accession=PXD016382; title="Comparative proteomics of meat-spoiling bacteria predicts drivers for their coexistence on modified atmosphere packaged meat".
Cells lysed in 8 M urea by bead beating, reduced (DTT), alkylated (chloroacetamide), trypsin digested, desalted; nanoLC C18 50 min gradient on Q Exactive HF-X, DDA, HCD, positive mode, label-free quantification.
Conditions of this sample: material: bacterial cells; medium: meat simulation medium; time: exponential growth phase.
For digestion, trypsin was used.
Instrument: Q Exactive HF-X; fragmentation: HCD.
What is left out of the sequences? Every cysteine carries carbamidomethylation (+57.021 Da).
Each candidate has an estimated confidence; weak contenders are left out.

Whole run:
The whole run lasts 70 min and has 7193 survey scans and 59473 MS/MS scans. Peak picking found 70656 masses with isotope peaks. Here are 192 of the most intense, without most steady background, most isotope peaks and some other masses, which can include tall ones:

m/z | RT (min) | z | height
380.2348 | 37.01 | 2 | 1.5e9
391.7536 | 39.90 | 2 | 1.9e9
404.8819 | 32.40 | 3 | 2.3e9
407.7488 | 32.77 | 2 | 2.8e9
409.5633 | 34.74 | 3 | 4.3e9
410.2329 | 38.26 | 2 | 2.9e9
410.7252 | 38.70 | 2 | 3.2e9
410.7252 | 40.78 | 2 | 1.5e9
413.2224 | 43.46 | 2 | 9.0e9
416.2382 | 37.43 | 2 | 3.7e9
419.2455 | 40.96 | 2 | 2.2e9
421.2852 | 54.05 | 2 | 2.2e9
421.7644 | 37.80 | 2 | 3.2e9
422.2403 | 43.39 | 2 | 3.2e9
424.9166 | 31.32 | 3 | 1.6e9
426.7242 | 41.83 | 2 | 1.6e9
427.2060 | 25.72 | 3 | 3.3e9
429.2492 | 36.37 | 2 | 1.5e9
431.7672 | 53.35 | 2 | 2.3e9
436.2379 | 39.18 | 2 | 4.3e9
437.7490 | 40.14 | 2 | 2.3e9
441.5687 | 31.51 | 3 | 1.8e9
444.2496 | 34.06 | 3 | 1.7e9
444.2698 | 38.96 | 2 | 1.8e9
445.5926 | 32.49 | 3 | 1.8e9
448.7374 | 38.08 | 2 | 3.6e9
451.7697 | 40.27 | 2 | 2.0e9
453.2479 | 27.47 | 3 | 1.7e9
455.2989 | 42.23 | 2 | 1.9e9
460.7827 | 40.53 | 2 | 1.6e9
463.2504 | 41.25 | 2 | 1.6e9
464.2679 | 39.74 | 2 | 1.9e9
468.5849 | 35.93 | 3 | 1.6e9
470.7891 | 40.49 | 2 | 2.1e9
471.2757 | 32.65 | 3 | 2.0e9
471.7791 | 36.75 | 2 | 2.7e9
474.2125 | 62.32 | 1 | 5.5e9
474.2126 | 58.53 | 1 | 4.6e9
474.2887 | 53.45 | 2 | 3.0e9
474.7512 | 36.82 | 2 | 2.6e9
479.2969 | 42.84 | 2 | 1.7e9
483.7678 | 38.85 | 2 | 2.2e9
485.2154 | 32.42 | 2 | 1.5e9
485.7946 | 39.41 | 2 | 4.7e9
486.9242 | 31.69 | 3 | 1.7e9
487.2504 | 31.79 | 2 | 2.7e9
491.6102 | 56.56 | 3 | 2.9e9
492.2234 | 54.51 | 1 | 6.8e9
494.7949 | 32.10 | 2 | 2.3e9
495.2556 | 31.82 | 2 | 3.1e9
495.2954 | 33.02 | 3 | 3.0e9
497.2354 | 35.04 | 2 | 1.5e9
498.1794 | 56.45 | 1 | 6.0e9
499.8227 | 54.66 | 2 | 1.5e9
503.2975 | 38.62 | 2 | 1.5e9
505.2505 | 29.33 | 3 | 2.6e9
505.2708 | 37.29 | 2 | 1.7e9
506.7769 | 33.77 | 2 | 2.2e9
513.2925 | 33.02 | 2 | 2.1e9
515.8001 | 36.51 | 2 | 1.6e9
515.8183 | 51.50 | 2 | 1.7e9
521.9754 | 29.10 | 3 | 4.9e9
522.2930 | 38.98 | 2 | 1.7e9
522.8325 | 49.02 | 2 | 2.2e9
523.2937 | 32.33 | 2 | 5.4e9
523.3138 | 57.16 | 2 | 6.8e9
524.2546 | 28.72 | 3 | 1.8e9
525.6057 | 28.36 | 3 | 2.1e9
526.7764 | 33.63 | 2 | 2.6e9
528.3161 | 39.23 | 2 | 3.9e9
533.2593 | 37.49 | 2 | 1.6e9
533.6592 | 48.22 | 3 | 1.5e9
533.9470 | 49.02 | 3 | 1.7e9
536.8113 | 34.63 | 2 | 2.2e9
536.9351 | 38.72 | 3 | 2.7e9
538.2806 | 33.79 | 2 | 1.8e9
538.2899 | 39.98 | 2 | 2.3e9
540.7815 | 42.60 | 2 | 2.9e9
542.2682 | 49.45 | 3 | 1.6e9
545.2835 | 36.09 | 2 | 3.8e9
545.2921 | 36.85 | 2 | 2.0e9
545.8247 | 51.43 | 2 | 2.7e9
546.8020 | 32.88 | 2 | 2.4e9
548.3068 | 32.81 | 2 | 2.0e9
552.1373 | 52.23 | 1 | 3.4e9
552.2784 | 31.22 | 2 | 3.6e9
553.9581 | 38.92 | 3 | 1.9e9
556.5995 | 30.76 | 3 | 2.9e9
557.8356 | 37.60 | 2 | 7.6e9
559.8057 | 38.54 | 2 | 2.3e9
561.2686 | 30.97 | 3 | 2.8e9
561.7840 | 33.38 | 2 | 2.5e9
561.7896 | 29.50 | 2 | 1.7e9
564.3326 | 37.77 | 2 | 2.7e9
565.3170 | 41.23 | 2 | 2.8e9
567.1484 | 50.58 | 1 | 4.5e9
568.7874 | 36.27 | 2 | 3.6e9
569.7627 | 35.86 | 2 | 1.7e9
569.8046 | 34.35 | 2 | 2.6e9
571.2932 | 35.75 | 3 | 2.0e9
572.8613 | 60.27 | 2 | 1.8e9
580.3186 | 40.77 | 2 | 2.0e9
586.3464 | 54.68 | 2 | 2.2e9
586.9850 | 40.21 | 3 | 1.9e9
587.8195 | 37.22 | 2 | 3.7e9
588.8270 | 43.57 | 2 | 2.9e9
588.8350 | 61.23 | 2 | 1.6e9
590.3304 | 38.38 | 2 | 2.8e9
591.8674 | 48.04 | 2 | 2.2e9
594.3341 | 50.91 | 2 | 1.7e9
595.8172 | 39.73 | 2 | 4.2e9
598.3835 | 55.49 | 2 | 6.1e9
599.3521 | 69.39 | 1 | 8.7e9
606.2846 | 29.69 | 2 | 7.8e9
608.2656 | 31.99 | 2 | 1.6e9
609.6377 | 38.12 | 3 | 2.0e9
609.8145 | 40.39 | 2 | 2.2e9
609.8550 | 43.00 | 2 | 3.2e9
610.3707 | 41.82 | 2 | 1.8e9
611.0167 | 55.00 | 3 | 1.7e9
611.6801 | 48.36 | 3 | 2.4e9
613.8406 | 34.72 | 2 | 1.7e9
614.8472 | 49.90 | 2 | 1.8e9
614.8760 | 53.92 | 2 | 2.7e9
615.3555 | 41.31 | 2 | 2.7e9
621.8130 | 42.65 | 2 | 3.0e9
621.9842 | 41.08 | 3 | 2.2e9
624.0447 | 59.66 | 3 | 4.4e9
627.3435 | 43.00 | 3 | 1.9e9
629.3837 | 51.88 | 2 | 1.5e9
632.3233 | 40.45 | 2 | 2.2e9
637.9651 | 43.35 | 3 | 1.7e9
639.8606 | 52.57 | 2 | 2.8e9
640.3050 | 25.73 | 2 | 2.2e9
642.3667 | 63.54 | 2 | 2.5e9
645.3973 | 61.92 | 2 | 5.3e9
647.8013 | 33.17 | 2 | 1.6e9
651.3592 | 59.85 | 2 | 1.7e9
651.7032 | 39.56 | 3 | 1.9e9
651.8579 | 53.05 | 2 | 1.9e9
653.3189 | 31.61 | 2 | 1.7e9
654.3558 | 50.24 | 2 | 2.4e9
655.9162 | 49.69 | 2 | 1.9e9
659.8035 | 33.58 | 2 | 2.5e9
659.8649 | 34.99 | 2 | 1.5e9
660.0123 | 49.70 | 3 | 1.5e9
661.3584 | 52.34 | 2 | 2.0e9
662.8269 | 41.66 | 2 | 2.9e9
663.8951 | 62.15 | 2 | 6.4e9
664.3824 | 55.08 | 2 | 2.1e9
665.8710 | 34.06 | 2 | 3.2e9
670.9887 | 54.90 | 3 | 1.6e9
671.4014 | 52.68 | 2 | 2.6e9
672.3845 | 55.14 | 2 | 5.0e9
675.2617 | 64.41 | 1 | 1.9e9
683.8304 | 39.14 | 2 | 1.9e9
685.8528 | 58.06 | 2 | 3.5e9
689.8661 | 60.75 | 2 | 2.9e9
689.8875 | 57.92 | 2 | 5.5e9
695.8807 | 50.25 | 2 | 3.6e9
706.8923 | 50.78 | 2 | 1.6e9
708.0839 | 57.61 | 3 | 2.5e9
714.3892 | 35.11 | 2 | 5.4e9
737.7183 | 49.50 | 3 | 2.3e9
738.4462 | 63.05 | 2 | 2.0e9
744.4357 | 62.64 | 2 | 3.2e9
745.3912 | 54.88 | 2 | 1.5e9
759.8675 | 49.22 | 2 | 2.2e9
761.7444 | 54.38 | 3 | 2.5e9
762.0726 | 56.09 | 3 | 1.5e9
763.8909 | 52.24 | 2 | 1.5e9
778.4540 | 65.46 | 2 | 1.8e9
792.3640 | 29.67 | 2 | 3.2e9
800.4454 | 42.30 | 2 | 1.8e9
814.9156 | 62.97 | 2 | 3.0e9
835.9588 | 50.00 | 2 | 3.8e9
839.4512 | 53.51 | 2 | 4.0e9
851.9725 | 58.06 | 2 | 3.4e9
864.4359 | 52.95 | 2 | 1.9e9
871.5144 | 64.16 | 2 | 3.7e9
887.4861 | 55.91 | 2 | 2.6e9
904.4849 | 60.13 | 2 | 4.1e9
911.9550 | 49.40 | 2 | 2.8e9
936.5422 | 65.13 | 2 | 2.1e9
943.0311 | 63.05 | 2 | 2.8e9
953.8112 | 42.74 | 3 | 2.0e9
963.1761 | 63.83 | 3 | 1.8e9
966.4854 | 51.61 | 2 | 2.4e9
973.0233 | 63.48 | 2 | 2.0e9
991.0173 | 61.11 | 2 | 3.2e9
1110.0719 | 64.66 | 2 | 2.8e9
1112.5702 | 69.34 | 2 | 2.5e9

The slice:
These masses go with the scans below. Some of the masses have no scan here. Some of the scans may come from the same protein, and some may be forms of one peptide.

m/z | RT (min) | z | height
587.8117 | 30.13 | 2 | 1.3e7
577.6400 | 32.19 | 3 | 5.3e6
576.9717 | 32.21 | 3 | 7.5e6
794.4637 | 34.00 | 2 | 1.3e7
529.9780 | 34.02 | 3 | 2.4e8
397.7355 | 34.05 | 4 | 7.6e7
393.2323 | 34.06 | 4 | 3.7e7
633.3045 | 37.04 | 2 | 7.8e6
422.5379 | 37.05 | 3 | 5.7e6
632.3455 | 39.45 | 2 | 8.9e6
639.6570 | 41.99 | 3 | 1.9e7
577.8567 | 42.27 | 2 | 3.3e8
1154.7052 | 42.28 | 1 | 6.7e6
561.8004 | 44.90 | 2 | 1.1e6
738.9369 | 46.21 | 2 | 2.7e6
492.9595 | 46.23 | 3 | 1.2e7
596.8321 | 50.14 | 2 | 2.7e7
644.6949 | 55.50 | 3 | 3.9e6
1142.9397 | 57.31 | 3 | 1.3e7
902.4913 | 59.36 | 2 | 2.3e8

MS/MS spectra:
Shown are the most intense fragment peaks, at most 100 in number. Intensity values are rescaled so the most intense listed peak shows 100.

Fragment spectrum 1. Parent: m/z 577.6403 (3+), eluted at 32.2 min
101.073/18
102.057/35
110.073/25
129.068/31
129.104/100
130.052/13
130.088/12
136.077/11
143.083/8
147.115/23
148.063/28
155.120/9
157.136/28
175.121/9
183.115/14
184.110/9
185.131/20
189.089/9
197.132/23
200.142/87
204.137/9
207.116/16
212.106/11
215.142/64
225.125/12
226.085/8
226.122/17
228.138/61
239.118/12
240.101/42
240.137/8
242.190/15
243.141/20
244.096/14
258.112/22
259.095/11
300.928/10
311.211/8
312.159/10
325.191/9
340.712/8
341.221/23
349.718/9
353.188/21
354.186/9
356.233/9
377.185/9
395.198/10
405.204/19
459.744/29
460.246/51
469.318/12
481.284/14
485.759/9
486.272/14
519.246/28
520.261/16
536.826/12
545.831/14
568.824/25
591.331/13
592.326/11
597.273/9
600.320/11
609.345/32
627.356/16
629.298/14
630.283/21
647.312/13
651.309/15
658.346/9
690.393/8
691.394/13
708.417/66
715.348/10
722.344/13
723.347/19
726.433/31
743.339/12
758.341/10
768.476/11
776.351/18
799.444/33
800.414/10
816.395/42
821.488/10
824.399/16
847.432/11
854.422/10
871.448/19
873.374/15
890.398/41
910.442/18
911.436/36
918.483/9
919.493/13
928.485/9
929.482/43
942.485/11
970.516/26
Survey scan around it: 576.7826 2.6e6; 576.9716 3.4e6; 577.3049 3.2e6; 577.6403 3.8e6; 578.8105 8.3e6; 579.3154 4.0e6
Peak annotations: imm Q at 101.073, a(1)+ at 102.057, y(1)-H2O+ at 130.052, y(1)+ at 148.063, b(2)-H2O+ at 240.101, b(2)+ at 258.112, y(2)-H2O+ at 259.095, internal QVI at 341.221, b(3)-H2O+ at 353.188, internal KQV at 356.233, y(3)+ at 405.204, internal LKQV at 469.318, b(4)-H2O+ at 481.284, y(4)+ at 519.246, b(5)-H2O+ at 609.345, b(5)+ at 627.356, y(5)-H2O+ at 629.298, y(5)-NH3+ at 630.283, y(5)+ at 647.312, b(6)-H2O+ at 708.417, b(6)+ at 726.433, y(6)-H2O+ at 758.341, y(6)+ at 776.351, b(7)-H2O+ at 821.488, y(7)-NH3+ at 873.374, y(7)+ at 890.398
Hits:
#1 EQLKQVINEQNKEE picked at isotope +2, 0.99
Protein: Cyclic-di-AMP phosphodiesterase (CKN69_02550, A0A7Z8G5G7)

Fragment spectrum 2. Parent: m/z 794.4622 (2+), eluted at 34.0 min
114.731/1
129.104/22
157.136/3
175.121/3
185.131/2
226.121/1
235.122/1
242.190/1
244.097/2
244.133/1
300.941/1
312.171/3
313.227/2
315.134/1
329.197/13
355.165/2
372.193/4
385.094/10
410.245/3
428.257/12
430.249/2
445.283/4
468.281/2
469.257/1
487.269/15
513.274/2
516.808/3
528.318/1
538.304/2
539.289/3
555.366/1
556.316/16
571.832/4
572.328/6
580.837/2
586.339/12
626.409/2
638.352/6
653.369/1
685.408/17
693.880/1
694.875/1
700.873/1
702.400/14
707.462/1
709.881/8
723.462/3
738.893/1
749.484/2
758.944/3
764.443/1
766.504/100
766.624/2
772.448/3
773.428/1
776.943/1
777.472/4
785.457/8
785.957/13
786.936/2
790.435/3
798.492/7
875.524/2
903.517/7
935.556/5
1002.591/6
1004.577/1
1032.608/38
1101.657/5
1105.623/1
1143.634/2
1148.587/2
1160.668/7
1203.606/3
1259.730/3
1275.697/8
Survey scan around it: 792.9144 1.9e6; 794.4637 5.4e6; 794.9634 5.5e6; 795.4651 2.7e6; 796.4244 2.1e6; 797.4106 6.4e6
Peak annotations: a(2)+ at 157.136, y(1)+ at 175.121, b(2)+ at 185.131, internal QP at 226.121, internal PH at 235.122, internal LK at 242.190, internal DQ at 244.097, internal KD at 244.133, y(3)-NH3+ at 312.171, b(3)+ at 313.227, y(3)+ at 329.197, internal KDQ at 372.193, b(4)-H2O+ at 410.245, b(4)+ at 428.257, y(4)+ at 430.249, y(9)++ at 468.281, y(5)-H2O+ at 469.257, y(5)+ at 487.269, y(10)++ at 516.808, a(5)+ at 528.318, b(5)-H2O+ at 538.304, b(5)-NH3+ at 539.289, b(5)+ at 556.316, y(11)-H2O++ at 571.832, y(11)-NH3++ at 572.328, y(11)++ at 580.837, y(6)+ at 586.339, y(12)++ at 638.352, b(6)+ at 653.369, y(7)+ at 685.408, y(13)-NH3++ at 693.880, y(13)++ at 702.400, y(14)++ at 758.944, precursor-H2O++ at 785.457, precursor-NH3++ at 785.957, b(7)+ at 790.435, y(8)+ at 798.492, a(8)+ at 875.524, b(8)+ at 903.517, y(9)+ at 935.556, b(9)+ at 1002.591, y(10)+ at 1032.608, b(10)+ at 1101.657, y(11)-NH3+ at 1143.634, y(11)+ at 1160.668, b(12)+ at 1259.730, y(12)+ at 1275.697
Hits:
#1 ALKDQPHIVVGTPGR, 0.99
Protein: DEAD-box ATP-dependent RNA helicase CshA (cshA, A0A5F0MT66)

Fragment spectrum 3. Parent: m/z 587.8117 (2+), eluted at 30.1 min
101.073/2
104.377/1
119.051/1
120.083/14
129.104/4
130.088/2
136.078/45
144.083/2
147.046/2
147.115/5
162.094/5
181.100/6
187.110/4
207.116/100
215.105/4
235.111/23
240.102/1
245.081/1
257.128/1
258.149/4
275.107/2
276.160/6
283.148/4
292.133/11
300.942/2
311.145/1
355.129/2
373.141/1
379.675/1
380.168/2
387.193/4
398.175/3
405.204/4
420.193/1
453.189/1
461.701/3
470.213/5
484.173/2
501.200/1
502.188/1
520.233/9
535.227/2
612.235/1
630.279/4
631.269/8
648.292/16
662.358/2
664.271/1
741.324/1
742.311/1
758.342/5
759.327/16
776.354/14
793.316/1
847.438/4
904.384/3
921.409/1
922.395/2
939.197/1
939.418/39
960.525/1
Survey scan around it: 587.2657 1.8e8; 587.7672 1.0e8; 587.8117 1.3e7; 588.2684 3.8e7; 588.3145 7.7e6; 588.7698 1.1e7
Peak annotations: imm Q at 101.073, y(1)-H2O+ at 129.104, y(1)-NH3+ at 130.088, y(1)+ at 147.115, a(2)+ at 187.110, b(2)+ at 215.105, y(7)+ at 662.358, y(9)+ at 847.438, y(10)+ at 960.525
Hits:
#1 DVIGQAQTGTGK, 0.90
Protein: DEAD-box ATP-dependent RNA helicase CshA (cshA, A0A5F0MT66)
Probably mixed in: SFYQQDEEK [z=2] - b(2)+ at 235.111, y(2)+ at 276.160, b(3)+ at 398.175, y(3)+ at 405.204, y(4)+ at 520.233, y(5)+ at 648.292, y(6)+ at 776.354, y(7)+ at 939.418

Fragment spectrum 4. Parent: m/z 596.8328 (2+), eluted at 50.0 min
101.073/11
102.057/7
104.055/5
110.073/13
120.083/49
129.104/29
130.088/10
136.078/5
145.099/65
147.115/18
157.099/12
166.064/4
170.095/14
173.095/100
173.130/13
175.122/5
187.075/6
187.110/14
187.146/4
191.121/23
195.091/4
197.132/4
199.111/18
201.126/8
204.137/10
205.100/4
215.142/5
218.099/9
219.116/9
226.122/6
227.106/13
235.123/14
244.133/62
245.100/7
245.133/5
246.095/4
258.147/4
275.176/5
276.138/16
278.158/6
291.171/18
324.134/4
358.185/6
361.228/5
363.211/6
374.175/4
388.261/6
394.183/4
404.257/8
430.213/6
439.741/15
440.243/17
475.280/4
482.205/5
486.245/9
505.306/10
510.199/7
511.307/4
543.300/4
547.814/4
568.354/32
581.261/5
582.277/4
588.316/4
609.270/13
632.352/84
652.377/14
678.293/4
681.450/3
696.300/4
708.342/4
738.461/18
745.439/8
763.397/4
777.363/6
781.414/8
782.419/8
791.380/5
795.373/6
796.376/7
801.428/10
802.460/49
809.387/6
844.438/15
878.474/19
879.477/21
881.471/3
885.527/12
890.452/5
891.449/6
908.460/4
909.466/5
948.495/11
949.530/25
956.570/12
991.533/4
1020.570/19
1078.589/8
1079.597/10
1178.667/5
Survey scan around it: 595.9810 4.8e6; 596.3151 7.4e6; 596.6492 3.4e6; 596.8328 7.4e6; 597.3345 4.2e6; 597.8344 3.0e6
Peak annotations: imm Q at 101.073, imm M at 104.055, imm F at 120.083, y(1)-H2O+ at 129.104, y(1)-NH3+ at 130.088, a(2)+ at 145.099, y(1)+ at 147.115, b(2)+ at 173.095, internal AF-CO at 191.121, internal FG at 205.100, internal AF at 219.116, b(3)-H2O+ at 226.122, b(3)+ at 244.133, internal PM[Oxidation] at 245.100, y(2)-NH3+ at 258.147, y(2)+ at 275.176, internal AFG at 276.138, internal LPM[Oxidation] at 358.185, y(3)+ at 388.261, b(5)-H2O+ at 430.213, internal PM[Oxidation]LQ at 486.245, b(6)-H2O+ at 543.300, y(5)-CH4SO+ at 568.354, precursor-NH3++ at 588.316, y(5)+ at 632.352, y(7)-CH4SO+ at 738.461, y(6)+ at 745.439, y(7)+ at 802.460, y(8)-CH4SO+ at 885.527, y(8)+ at 949.530, y(9)-CH4SO+ at 956.570, y(9)+ at 1020.570
Hits:
#1 TAAFGLPM[Oxidation]LQK, 0.99
Protein: DEAD-box ATP-dependent RNA helicase CshA (cshA, A0A5F0MT66)
Probably mixed in: VGEEGHVSLPEFTLSGK [z=3] - b(2)+ at 157.099, y(2)+ at 204.137, y(3)+ at 291.171, y(4)+ at 404.257, y(5)+ at 505.306, b(6)+ at 609.270, y(6)+ at 652.377, b(7)+ at 708.342, b(8)+ at 795.373, y(8)+ at 878.474, b(9)+ at 908.460, y(10)+ at 1078.589

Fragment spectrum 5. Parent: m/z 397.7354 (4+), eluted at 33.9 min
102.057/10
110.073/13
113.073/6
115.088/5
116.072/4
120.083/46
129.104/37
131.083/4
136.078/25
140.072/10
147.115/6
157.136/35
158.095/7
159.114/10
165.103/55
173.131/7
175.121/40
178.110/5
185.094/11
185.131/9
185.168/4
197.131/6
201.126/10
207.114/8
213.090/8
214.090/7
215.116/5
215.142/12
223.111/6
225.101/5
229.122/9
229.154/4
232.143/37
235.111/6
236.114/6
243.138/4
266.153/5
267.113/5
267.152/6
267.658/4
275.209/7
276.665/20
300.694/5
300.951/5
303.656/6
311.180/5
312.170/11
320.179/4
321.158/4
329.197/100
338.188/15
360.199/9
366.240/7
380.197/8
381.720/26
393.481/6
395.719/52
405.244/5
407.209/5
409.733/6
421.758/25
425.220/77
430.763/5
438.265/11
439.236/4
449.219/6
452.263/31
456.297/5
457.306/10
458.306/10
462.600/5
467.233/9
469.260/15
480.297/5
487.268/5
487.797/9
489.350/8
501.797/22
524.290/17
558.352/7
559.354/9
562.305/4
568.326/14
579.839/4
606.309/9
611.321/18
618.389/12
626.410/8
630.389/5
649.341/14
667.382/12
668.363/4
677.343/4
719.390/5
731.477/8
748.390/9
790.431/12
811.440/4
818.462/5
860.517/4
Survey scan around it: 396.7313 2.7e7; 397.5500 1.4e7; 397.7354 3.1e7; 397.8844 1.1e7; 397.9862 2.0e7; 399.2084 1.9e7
The same neutral mass as scan 2, in a different charge state and at about the same time. Shared peaks include that scan's b(2)+, b(7)+, y(1)+, y(3)+ and y(5)+.
Peak annotations: imm H at 110.073, a(2)+ at 157.136, y(1)-NH3+ at 158.095, y(3)++ at 165.103, y(1)+ at 175.121, b(2)+ at 185.131, y(4)-NH3++ at 207.114, y(2)-NH3+ at 215.116, y(2)+ at 232.143, y(3)-NH3+ at 312.170, y(3)+ at 329.197, precursor-NH3++++ at 393.481, b(7)++ at 395.719, b(8)++ at 452.263, y(5)-H2O+ at 469.260, y(5)+ at 487.268, b(9)++ at 501.797, y(6)-H2O+ at 568.326, b(11)++ at 579.839, b(7)+ at 790.431
Hits:
#1 ALKDQPHIVVGTPGR, 0.99
Protein: DEAD-box ATP-dependent RNA helicase CshA (cshA, A0A5F0MT66)
Probably mixed in: LEHSISVSYR [z=3] - b(2)+ at 243.138, y(2)+ at 338.188, b(3)+ at 380.197, y(3)+ at 425.220, b(4)+ at 467.233, y(4)+ at 524.290, y(5)+ at 611.321, y(7)+ at 811.440

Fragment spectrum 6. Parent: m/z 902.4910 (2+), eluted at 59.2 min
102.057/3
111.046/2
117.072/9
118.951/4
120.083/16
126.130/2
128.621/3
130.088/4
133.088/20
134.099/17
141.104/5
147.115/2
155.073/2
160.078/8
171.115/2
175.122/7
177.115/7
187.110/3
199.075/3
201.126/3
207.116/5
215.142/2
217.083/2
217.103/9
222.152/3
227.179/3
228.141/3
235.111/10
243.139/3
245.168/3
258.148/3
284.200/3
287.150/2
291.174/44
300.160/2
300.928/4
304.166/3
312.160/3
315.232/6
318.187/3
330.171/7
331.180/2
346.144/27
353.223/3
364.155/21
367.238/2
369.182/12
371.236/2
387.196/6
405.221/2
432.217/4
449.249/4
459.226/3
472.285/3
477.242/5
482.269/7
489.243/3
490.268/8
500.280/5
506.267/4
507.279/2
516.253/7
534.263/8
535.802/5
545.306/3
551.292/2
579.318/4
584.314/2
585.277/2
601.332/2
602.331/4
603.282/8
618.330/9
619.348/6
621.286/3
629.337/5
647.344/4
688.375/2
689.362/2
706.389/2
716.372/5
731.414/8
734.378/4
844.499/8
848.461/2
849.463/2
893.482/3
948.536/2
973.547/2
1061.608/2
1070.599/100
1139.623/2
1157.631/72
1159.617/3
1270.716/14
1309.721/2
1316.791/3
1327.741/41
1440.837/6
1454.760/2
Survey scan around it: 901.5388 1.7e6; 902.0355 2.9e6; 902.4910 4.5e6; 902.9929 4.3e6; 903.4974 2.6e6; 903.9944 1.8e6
Peak annotations: imm E at 102.057, imm F at 120.083, internal LG at 171.115, y(1)+ at 175.122, internal SV at 187.110, internal SE-H2O at 199.075, internal LS at 201.126, a(2)+ at 207.116, internal EL-CO at 215.142, internal SE at 217.083, internal LL at 227.179, b(2)+ at 235.111, internal EL at 243.139, internal GLS at 258.148, internal LGL at 284.200, internal ELG at 300.160, y(2)+ at 304.166, internal SEL-H2O at 312.160, internal SEL at 330.171, b(3)-H2O+ at 346.144, b(3)+ at 364.155, internal LGLS at 371.236, a(4)+ at 449.249, b(4)-H2O+ at 459.226, b(4)+ at 477.242, y(4)+ at 490.268, a(5)+ at 506.267, b(5)-H2O+ at 516.253, b(5)+ at 534.263, y(9)++ at 535.802, y(10)++ at 579.318, y(5)+ at 618.330, b(6)-H2O+ at 629.337, b(6)+ at 647.344, a(7)+ at 706.389, b(7)-H2O+ at 716.372, y(6)+ at 731.414, b(7)+ at 734.378, y(7)+ at 844.499, precursor-H2O++ at 893.482, y(8)+ at 973.547, y(9)+ at 1070.599, y(10)-H2O+ at 1139.623, y(10)+ at 1157.631, y(11)+ at 1270.716, y(12)-H2O+ at 1309.721, y(12)+ at 1327.741, y(13)+ at 1440.837
Hits:
#1 FSELGLSPELLQSVER, 0.99
Protein: DEAD-box ATP-dependent RNA helicase CshA (cshA, A0A5F0MT66)

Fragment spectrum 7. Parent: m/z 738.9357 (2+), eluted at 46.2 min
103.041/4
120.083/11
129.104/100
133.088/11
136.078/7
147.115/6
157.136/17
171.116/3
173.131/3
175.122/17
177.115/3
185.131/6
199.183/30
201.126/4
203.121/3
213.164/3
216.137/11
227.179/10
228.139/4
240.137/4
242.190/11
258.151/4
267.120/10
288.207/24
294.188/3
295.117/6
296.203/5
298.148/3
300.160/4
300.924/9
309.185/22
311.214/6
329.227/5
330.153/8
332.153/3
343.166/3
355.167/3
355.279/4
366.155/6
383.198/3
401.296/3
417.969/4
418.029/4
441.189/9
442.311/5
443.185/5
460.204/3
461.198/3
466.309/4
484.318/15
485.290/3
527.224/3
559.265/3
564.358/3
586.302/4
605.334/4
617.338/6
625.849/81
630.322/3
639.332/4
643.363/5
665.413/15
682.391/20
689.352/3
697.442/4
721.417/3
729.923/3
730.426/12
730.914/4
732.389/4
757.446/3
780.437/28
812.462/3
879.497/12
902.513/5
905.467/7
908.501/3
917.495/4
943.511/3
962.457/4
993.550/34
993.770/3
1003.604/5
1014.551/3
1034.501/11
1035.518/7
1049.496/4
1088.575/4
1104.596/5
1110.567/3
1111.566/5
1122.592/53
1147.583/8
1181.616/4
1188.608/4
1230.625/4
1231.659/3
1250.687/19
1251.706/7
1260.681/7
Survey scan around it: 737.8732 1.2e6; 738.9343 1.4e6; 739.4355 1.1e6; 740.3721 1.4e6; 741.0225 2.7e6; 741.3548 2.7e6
Peak annotations: imm Y at 136.078, y(1)+ at 175.122, a(2)+ at 199.183, b(2)+ at 227.179, internal LK at 242.190, y(2)+ at 288.207, internal ENV at 343.166, b(3)+ at 355.279, y(3)+ at 401.296, b(4)-H2O+ at 466.309, b(4)+ at 484.318, y(4)+ at 564.358, y(10)-NH3++ at 617.338, y(10)++ at 625.849, b(11)-NH3++ at 643.363, y(5)+ at 665.413, y(11)++ at 682.391, precursor-H2O++ at 729.923, precursor-NH3++ at 730.426, y(6)+ at 780.437, b(7)+ at 812.462, y(7)+ at 879.497, y(8)+ at 993.550, y(9)+ at 1122.592, y(10)+ at 1250.687
Hits:
#1 LLKENVDTYLLR, 0.99
Protein: Cyclic-di-AMP phosphodiesterase (CKN69_02550, A0A7Z8G5G7)
Probably mixed in: SKLIENWTTDLR [z=2] - b(2)+ at 216.137, b(4)+ at 442.311, y(5)+ at 605.334, y(8)+ at 1034.501, y(9)+ at 1147.583, b(10)+ at 1188.608, y(10)+ at 1260.681

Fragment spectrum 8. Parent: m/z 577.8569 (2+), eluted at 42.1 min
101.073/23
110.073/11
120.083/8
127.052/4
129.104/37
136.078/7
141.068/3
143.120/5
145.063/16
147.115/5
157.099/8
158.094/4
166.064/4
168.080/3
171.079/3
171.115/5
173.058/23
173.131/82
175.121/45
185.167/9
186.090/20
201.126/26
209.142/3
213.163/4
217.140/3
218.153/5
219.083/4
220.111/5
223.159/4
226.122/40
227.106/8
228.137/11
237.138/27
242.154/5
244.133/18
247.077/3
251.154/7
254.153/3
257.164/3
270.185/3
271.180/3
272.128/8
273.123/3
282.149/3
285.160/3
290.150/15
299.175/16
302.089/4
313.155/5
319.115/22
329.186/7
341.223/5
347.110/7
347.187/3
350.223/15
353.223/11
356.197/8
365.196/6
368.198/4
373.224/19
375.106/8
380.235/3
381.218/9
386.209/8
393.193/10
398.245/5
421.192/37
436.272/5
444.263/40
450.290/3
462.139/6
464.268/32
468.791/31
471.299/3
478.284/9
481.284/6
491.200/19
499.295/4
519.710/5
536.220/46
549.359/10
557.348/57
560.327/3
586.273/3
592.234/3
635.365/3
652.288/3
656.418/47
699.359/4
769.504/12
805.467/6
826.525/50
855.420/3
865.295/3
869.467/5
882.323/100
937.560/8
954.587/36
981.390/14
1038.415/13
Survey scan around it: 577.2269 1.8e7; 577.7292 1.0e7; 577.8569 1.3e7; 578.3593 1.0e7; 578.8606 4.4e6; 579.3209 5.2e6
Peak annotations: imm Q at 101.073, y(1)-NH3+ at 158.094, a(2)+ at 173.131, y(1)+ at 175.121, b(2)+ at 201.126, internal GLV at 270.185, internal VQG at 285.160, internal QGL at 299.175, b(3)+ at 329.186, y(3)-NH3+ at 356.197, b(4)-H2O+ at 368.198, y(3)+ at 373.224, b(4)+ at 386.209, internal VQGL at 398.245, y(4)+ at 444.263, y(9)-H2O++ at 468.791, a(5)+ at 471.299, b(5)-H2O+ at 481.284, b(5)+ at 499.295, y(5)+ at 557.348, y(6)+ at 656.418, y(7)+ at 769.504, y(8)+ at 826.525, y(9)-NH3+ at 937.560, y(9)+ at 954.587
Hits:
#1 TVQGLVIAPTR, 0.99
Protein: DEAD-box ATP-dependent RNA helicase CshA (cshA, A0A5F0MT66)

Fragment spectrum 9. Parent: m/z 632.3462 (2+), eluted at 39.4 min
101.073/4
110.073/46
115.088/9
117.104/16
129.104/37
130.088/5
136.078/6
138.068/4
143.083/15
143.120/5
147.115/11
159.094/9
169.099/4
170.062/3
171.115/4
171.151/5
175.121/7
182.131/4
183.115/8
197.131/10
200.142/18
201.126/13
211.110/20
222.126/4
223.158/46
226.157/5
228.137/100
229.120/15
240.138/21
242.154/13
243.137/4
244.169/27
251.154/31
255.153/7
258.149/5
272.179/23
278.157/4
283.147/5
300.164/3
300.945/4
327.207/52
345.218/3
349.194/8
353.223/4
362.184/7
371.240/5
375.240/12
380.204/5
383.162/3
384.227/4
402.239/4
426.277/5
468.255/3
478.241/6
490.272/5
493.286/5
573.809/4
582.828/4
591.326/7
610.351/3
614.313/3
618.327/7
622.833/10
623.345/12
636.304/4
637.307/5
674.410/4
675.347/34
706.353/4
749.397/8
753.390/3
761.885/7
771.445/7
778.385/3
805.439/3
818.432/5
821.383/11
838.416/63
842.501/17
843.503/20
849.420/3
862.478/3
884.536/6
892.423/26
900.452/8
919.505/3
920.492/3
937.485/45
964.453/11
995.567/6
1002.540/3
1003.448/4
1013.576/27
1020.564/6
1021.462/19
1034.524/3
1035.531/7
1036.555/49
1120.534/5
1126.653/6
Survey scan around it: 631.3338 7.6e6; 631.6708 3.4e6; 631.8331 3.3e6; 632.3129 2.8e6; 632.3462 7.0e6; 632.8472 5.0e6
Peak annotations: imm Q at 101.073, imm Y at 136.078, y(1)+ at 175.121, a(2)+ at 200.142, b(2)-NH3+ at 211.110, b(2)+ at 228.137, b(3)+ at 327.207, y(3)+ at 375.240, b(4)+ at 426.277, y(4)+ at 490.272, y(11)-H2O++ at 573.809, y(6)+ at 618.327, precursor-H2O++ at 623.345, y(7)+ at 675.347, y(8)-NH3+ at 821.383, y(8)+ at 838.416, y(9)+ at 937.485, b(10)+ at 1002.540, y(10)+ at 1036.555
Hits:
#1 VQVVYGGADISR, 0.99
Protein: DEAD-box ATP-dependent RNA helicase CshA (cshA, A0A5F0MT66)
Probably mixed in: HIELAANIGTPK [z=2] - y(1)+ at 147.115, y(2)+ at 244.169, b(2)+ at 251.154, y(3)+ at 345.218, y(4)+ at 402.239, b(4)+ at 493.286, y(8)+ at 771.445, y(9)+ at 884.536, b(9)+ at 919.505, y(10)+ at 1013.576, b(10)+ at 1020.564

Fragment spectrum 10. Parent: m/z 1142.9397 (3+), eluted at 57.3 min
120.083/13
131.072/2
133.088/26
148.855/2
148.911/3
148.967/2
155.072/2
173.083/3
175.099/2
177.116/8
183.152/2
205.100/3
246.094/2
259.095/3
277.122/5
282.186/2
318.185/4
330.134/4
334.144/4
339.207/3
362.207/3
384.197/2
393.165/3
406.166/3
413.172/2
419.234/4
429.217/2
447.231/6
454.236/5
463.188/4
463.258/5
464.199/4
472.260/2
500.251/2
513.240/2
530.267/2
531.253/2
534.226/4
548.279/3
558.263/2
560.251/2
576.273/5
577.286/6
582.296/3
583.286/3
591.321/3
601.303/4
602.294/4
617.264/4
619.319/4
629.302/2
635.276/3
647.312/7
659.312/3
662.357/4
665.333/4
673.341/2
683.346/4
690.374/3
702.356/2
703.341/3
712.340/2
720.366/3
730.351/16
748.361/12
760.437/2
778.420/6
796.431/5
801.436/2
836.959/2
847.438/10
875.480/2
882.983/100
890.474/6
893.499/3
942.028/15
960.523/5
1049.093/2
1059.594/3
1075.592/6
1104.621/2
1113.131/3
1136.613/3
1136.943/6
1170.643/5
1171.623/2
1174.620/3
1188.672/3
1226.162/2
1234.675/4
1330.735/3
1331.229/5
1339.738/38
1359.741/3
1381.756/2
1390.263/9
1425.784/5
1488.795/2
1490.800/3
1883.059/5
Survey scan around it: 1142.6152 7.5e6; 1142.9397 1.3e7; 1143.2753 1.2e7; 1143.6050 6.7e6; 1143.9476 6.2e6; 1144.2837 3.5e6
Peak annotations: imm F at 120.083, internal GF at 205.100, internal EE at 259.095, internal FE at 277.122, internal PLA at 282.186, b(3)+ at 318.185, internal EEA at 330.134, internal GFE at 334.144, internal PIQ at 339.207, y(4)+ at 362.207, internal FEE at 406.166, a(4)+ at 419.234, b(4)-H2O+ at 429.217, b(4)+ at 447.231, internal PIQD at 454.236, internal GFEE at 463.188, y(5)+ at 463.258, a(5)+ at 548.279, b(5)-H2O+ at 558.263, b(5)+ at 576.273, internal PIQDQ at 582.296, y(6)+ at 591.321, a(6)+ at 619.319, b(6)-H2O+ at 629.302, b(6)+ at 647.312, y(7)+ at 662.357, internal PIQDQT at 683.346, a(7)+ at 720.366, b(7)-H2O+ at 730.351, b(7)+ at 748.361, y(16)++ at 801.436, y(17)++ at 836.959, y(9)+ at 847.438, y(18)++ at 893.499, y(19)++ at 942.028, y(10)+ at 960.523, y(21)++ at 1049.093, y(11)+ at 1059.594, y(22)-NH3++ at 1104.621, y(22)++ at 1113.131, precursor-H2O+++ at 1136.613, precursor-NH3+++ at 1136.943, y(23)++ at 1170.643, y(12)+ at 1174.620, y(24)-NH3++ at 1226.162, y(24)++ at 1234.675, y(26)-H2O++ at 1330.735, y(26)-NH3++ at 1331.229, y(26)++ at 1339.738, y(14)+ at 1359.741, y(27)-NH3++ at 1381.756, y(27)++ at 1390.263, y(28)++ at 1425.784, y(15)+ at 1488.795, y(19)+ at 1883.059
Hits:
#1 LGFEEATPIQDQTIPLALEGKDVIGQAQTGTGK picked at isotope +1, 0.90
Protein: DEAD-box ATP-dependent RNA helicase CshA (cshA, A0A5F0MT66)

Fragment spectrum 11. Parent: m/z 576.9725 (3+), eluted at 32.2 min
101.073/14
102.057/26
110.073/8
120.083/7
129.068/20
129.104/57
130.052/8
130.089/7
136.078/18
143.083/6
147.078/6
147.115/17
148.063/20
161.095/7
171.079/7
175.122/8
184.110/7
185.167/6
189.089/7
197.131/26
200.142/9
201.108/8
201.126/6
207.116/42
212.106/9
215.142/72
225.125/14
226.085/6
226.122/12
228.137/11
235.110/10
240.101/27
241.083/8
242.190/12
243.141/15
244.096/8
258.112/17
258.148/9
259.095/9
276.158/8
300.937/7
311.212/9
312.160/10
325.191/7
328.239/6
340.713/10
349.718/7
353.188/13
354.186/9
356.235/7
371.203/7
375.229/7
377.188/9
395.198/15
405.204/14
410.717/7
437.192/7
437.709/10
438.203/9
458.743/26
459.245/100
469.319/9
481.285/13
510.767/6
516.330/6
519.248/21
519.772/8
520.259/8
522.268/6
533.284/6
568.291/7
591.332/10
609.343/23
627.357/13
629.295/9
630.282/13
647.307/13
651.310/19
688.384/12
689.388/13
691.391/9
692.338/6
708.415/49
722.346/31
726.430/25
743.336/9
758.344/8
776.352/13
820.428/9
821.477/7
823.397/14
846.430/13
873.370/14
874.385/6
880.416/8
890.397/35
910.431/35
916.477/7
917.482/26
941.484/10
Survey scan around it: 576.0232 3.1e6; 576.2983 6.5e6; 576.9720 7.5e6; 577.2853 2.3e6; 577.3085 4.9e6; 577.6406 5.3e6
Peak annotations: imm Q at 101.073, a(1)+ at 102.057, y(1)-H2O+ at 130.052, y(1)+ at 148.063, b(2)-H2O+ at 240.101, b(2)-NH3+ at 241.083, b(2)+ at 258.112, y(2)-H2O+ at 259.095, b(3)-H2O+ at 353.188, internal KQV at 356.235, y(3)+ at 405.204, y(7)-NH3++ at 437.192, internal LKQV at 469.319, b(4)-H2O+ at 481.285, y(4)+ at 519.248, b(9)-NH3++ at 533.284, b(5)-H2O+ at 609.343, b(5)+ at 627.357, y(5)-H2O+ at 629.295, y(5)-NH3+ at 630.282, y(5)+ at 647.307, b(6)-H2O+ at 708.415, b(6)+ at 726.430, y(6)-H2O+ at 758.344, y(6)+ at 776.352, y(7)-NH3+ at 873.370, y(7)+ at 890.397
Hits:
#1 EQLKQVINEQNKEE, 0.99
Protein: Cyclic-di-AMP phosphodiesterase (CKN69_02550, A0A7Z8G5G7)

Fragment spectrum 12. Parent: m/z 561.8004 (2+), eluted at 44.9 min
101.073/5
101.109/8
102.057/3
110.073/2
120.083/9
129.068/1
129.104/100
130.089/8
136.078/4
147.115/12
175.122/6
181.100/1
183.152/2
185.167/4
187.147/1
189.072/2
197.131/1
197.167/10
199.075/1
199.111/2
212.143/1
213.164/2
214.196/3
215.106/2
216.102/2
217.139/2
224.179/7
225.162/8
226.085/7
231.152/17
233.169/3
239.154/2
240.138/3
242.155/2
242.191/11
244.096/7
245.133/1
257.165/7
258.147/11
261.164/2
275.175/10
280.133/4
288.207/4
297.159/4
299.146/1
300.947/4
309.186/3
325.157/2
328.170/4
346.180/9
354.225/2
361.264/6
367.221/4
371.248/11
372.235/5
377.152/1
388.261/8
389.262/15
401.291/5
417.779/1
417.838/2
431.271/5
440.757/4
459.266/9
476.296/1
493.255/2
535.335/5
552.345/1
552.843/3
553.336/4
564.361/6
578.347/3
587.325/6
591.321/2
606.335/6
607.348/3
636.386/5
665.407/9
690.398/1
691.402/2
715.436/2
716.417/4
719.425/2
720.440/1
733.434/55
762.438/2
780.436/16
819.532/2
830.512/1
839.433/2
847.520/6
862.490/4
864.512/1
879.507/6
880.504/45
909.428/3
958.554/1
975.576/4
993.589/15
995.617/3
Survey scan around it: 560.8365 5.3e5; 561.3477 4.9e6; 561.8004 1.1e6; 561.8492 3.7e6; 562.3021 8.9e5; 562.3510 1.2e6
Against scan 7, the neutral mass is about 354.27 Da lighter. Shared peaks include that scan's y(1)+, y(2)+, y(3)+, y(4)+, y(5)+, y(6)+ and y(7)+.
Peak annotations: a(1)+ at 102.057, imm Y at 136.078, y(1)+ at 175.122, a(2)+ at 216.102, b(2)-H2O+ at 226.085, b(2)+ at 244.096, y(2)+ at 288.207, b(3)-H2O+ at 325.157, y(3)+ at 401.291, y(4)+ at 564.361, y(5)+ at 665.407, y(6)+ at 780.436, y(7)+ at 879.507
Hits:
#1 ENVDTYLLR, 0.90
Protein: Cyclic-di-AMP phosphodiesterase (CKN69_02550, A0A7Z8G5G7)
Probably mixed in: KLFPTFIQK [z=2] - y(1)+ at 147.115, b(2)+ at 242.191, y(2)+ at 275.175, y(3)+ at 388.261, b(3)+ at 389.262, y(4)+ at 535.335, y(6)+ at 733.434, b(7)+ at 847.520, y(7)+ at 880.504, b(8)+ at 975.576, y(8)+ at 993.589

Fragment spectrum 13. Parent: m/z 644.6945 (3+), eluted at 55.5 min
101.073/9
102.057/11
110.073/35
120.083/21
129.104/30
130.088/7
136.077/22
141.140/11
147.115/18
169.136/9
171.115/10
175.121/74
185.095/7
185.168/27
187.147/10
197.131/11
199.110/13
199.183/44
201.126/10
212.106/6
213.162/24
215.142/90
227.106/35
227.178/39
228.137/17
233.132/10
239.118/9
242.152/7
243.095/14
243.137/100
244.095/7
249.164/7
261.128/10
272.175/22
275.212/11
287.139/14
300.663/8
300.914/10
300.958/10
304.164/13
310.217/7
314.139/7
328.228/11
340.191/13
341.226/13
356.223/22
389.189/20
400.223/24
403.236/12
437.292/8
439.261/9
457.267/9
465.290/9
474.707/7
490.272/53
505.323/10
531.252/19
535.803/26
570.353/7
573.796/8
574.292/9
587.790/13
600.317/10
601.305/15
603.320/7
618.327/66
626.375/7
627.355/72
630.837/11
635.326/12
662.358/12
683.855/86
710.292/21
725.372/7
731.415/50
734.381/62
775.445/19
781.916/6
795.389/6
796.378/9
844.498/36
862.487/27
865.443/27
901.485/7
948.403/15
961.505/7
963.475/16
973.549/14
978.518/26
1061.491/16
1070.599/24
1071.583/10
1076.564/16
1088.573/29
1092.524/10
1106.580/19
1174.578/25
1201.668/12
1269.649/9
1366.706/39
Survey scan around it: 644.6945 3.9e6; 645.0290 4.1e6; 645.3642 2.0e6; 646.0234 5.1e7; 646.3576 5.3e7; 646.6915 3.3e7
Compared with scan 6, the neutral mass is about 128.09 Da heavier. Recurring here: scan 6's y(2)+, y(4)+, y(5)+, y(6)+, y(7)+, y(8)+, y(9)+ and y(9)++. Shifted by that mass: scan 6's b(5)+ to 662.358 (b(6)+ here), b(6)+ to 775.445 (b(7)+ here), b(7)+ to 862.487 (b(8)+ here).
Peak annotations: imm Q at 101.073, imm E at 102.057, imm F at 120.083, y(1)+ at 175.121, y(2)-NH3+ at 287.139, y(5)-H2O++ at 300.663, y(2)+ at 304.164, internal SPE at 314.139, internal PEL at 340.191, internal ELL at 356.223, y(3)+ at 403.236, y(4)+ at 490.272, y(9)++ at 535.803, y(5)-H2O+ at 600.317, y(5)-NH3+ at 601.305, y(5)+ at 618.327, y(11)-NH3++ at 627.355, b(6)+ at 662.358, y(6)+ at 731.415, b(7)+ at 775.445, y(7)+ at 844.498, b(8)+ at 862.487, y(8)+ at 973.549, y(9)+ at 1070.599, b(10)+ at 1088.573, b(11)+ at 1201.668
Hits:
#1 KFSELGLSPELLQSVER, 0.99
Protein: DEAD-box ATP-dependent RNA helicase CshA (cshA, A0A5F0MT66)

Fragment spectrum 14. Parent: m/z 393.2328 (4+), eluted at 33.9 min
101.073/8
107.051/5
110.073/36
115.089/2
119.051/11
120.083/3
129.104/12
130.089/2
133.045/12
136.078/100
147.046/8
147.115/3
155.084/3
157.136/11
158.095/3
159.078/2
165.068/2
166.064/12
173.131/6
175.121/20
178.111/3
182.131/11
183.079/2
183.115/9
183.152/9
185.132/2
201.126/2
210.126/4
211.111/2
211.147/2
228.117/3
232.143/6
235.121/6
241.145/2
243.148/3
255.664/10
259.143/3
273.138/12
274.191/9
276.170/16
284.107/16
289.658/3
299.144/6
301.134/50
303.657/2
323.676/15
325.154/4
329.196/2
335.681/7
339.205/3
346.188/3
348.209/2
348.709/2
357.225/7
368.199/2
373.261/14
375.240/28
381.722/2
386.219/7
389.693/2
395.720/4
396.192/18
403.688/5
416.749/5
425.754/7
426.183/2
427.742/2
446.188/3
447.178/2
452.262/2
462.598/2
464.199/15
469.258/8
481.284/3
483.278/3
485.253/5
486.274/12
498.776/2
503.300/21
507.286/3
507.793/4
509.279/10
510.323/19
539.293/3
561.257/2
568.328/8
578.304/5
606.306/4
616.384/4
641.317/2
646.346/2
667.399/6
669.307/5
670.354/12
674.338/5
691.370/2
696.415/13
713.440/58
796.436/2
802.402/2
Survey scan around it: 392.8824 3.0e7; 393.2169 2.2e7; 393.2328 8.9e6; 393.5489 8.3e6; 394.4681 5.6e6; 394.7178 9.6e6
Peak annotations: imm Q at 101.073, imm H at 110.073, a(2)+ at 157.136, y(1)-NH3+ at 158.095, y(1)+ at 175.121, b(2)+ at 185.132, y(2)+ at 232.143, y(3)+ at 329.196, b(7)++ at 395.720, b(8)++ at 452.262, y(13)+++ at 462.598, y(5)+ at 469.258, b(5)-NH3+ at 539.293, y(6)+ at 568.328, y(7)+ at 667.399
Hits:
#1 ALKDQPHIVVGT[Dehydrated]PGR, 0.40
Protein: DEAD-box ATP-dependent RNA helicase CshA (cshA, A0A5F0MT66), if the peptide is right

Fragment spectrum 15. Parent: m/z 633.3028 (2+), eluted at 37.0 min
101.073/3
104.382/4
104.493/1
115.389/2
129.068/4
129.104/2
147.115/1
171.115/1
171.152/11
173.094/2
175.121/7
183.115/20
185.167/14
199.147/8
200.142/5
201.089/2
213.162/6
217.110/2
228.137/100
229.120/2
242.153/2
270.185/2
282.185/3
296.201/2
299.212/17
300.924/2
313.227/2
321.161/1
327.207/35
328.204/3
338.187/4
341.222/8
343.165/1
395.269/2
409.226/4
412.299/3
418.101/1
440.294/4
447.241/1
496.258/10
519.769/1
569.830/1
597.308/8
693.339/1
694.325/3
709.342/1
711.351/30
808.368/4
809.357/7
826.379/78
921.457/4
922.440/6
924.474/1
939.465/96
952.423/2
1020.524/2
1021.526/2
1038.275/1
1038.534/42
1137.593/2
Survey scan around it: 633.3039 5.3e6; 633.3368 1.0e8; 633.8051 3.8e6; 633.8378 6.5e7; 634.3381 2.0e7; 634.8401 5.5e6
Peak annotations: imm Q at 101.073, y(1)-H2O+ at 129.104, y(1)+ at 147.115, a(2)+ at 173.094, b(2)+ at 201.089, y(3)+ at 447.241, y(5)+ at 709.342, y(7)+ at 952.423
Hits:
#1 EALDQFDYHK, 0.90
Protein: DNA-3-methyladenine glycosylase I (CKN69_12765, A0A7Z8G4D6)
Probably mixed in: GAVVIDNTSAYR [z=2] - b(2)+ at 129.068, y(1)+ at 175.121, b(3)+ at 228.137, b(4)+ at 327.207, y(2)+ at 338.187, y(3)+ at 409.226, b(5)+ at 440.294, y(4)+ at 496.258, y(5)+ at 597.308, y(6)+ at 711.351, y(7)+ at 826.379, y(8)+ at 939.465, y(9)+ at 1038.534

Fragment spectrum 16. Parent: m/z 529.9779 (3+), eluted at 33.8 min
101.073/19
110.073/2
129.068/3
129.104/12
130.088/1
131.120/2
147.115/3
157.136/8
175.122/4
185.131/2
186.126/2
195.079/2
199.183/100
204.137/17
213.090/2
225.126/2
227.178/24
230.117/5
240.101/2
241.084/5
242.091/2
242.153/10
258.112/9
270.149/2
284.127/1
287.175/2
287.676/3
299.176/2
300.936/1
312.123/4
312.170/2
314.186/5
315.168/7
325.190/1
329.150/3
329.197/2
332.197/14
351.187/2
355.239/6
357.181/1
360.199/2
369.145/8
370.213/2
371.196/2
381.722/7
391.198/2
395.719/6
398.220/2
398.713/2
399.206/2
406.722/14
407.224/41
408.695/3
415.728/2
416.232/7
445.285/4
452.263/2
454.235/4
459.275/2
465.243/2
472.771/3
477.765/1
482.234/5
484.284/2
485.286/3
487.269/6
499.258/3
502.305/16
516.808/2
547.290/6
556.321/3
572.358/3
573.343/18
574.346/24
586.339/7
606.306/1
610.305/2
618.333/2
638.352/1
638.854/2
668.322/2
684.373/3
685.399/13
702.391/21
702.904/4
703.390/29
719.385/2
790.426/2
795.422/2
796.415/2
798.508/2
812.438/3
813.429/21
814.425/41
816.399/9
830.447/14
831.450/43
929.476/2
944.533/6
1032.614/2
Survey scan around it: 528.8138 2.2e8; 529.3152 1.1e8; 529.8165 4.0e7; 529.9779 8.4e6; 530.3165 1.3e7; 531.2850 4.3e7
The same neutral mass as scan 5, at another charge and at about the same time. Recurring here: that scan's b(2)+, b(7)+, b(7)++, b(8)++, y(1)+, y(3)+ and y(5)+.
Peak annotations: imm Q at 101.073, imm H at 110.073, a(2)+ at 157.136, y(1)+ at 175.122, b(2)+ at 185.131, b(5)-NH3++ at 270.149, y(3)-NH3+ at 312.170, y(3)+ at 329.197, b(7)++ at 395.719, b(8)++ at 452.263, y(9)-H2O++ at 459.275, y(5)+ at 487.269, y(10)++ at 516.808, b(5)+ at 556.321, y(6)+ at 586.339, y(12)++ at 638.352, y(12)++ isotope at 638.854, b(7)+ at 790.426, y(10)+ at 1032.614
Hits:
#1 ALKDQPHIVVGTPGR, 0.90
Protein: DEAD-box ATP-dependent RNA helicase CshA (cshA, A0A5F0MT66)
Probably mixed in: LIQEAGLQGK [z=2] - y(1)+ at 147.115, y(2)+ at 204.137, b(2)+ at 227.178, y(3)+ at 332.197, b(3)+ at 355.239, y(4)+ at 445.285, b(4)+ at 484.284, y(5)+ at 502.305, y(6)+ at 573.343, y(7)+ at 702.391, y(8)+ at 830.447

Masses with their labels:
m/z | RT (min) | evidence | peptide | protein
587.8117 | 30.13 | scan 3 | DVIGQAQTGTGK | cshA
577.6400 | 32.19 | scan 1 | EQLKQVINEQNKEE picked at isotope +2 | Cyclic-di-AMP phosphodiesterase (A0A7Z8G5G7)
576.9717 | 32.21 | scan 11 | EQLKQVINEQNKEE | Cyclic-di-AMP phosphodiesterase (A0A7Z8G5G7)
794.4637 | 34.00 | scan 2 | ALKDQPHIVVGTPGR | cshA
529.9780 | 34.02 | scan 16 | ALKDQPHIVVGTPGR | cshA
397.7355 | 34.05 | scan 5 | ALKDQPHIVVGTPGR | cshA
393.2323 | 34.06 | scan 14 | ALKDQPHIVVGT[Dehydrated]PGR (only a guess) | cshA, if the peptide is right
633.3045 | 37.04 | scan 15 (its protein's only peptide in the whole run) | EALDQFDYHK | DNA-3-methyladenine glycosylase I (A0A7Z8G4D6) (rests on one peptide)
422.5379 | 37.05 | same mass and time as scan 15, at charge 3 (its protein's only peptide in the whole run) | EALDQFDYHK | DNA-3-methyladenine glycosylase I (A0A7Z8G4D6) (rests on one peptide)
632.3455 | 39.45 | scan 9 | VQVVYGGADISR | cshA
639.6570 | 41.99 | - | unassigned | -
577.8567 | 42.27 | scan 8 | TVQGLVIAPTR | cshA
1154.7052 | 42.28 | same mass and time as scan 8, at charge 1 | TVQGLVIAPTR | cshA
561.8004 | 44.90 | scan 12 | ENVDTYLLR | Cyclic-di-AMP phosphodiesterase (A0A7Z8G5G7)
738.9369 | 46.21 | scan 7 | LLKENVDTYLLR | Cyclic-di-AMP phosphodiesterase (A0A7Z8G5G7)
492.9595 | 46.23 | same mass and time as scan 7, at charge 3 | LLKENVDTYLLR | Cyclic-di-AMP phosphodiesterase (A0A7Z8G5G7)
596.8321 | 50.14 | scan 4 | TAAFGLPM[Oxidation]LQK | cshA
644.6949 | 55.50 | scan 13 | KFSELGLSPELLQSVER | cshA
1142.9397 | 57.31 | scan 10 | LGFEEATPIQDQTIPLALEGKDVIGQAQTGTGK picked at isotope +1 | cshA
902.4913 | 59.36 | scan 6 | FSELGLSPELLQSVER | cshA

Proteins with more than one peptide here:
- Scans 1, 7, 11 and 12: 3 peptides of Cyclic-di-AMP phosphodiesterase (CKN69_02550, A0A7Z8G5G7). These scans cover residues 543-554 and 653-666 of its 666 residues.
- Scans 2, 3, 4, 5, 6, 8, 9, 10, 13 and 16: 8 peptides of DEAD-box ATP-dependent RNA helicase CshA (cshA, A0A5F0MT66). These scans cover residues 7-67, 74-84, 105-116 and 120-134 of its 544 residues. Scan 14 may belong here too.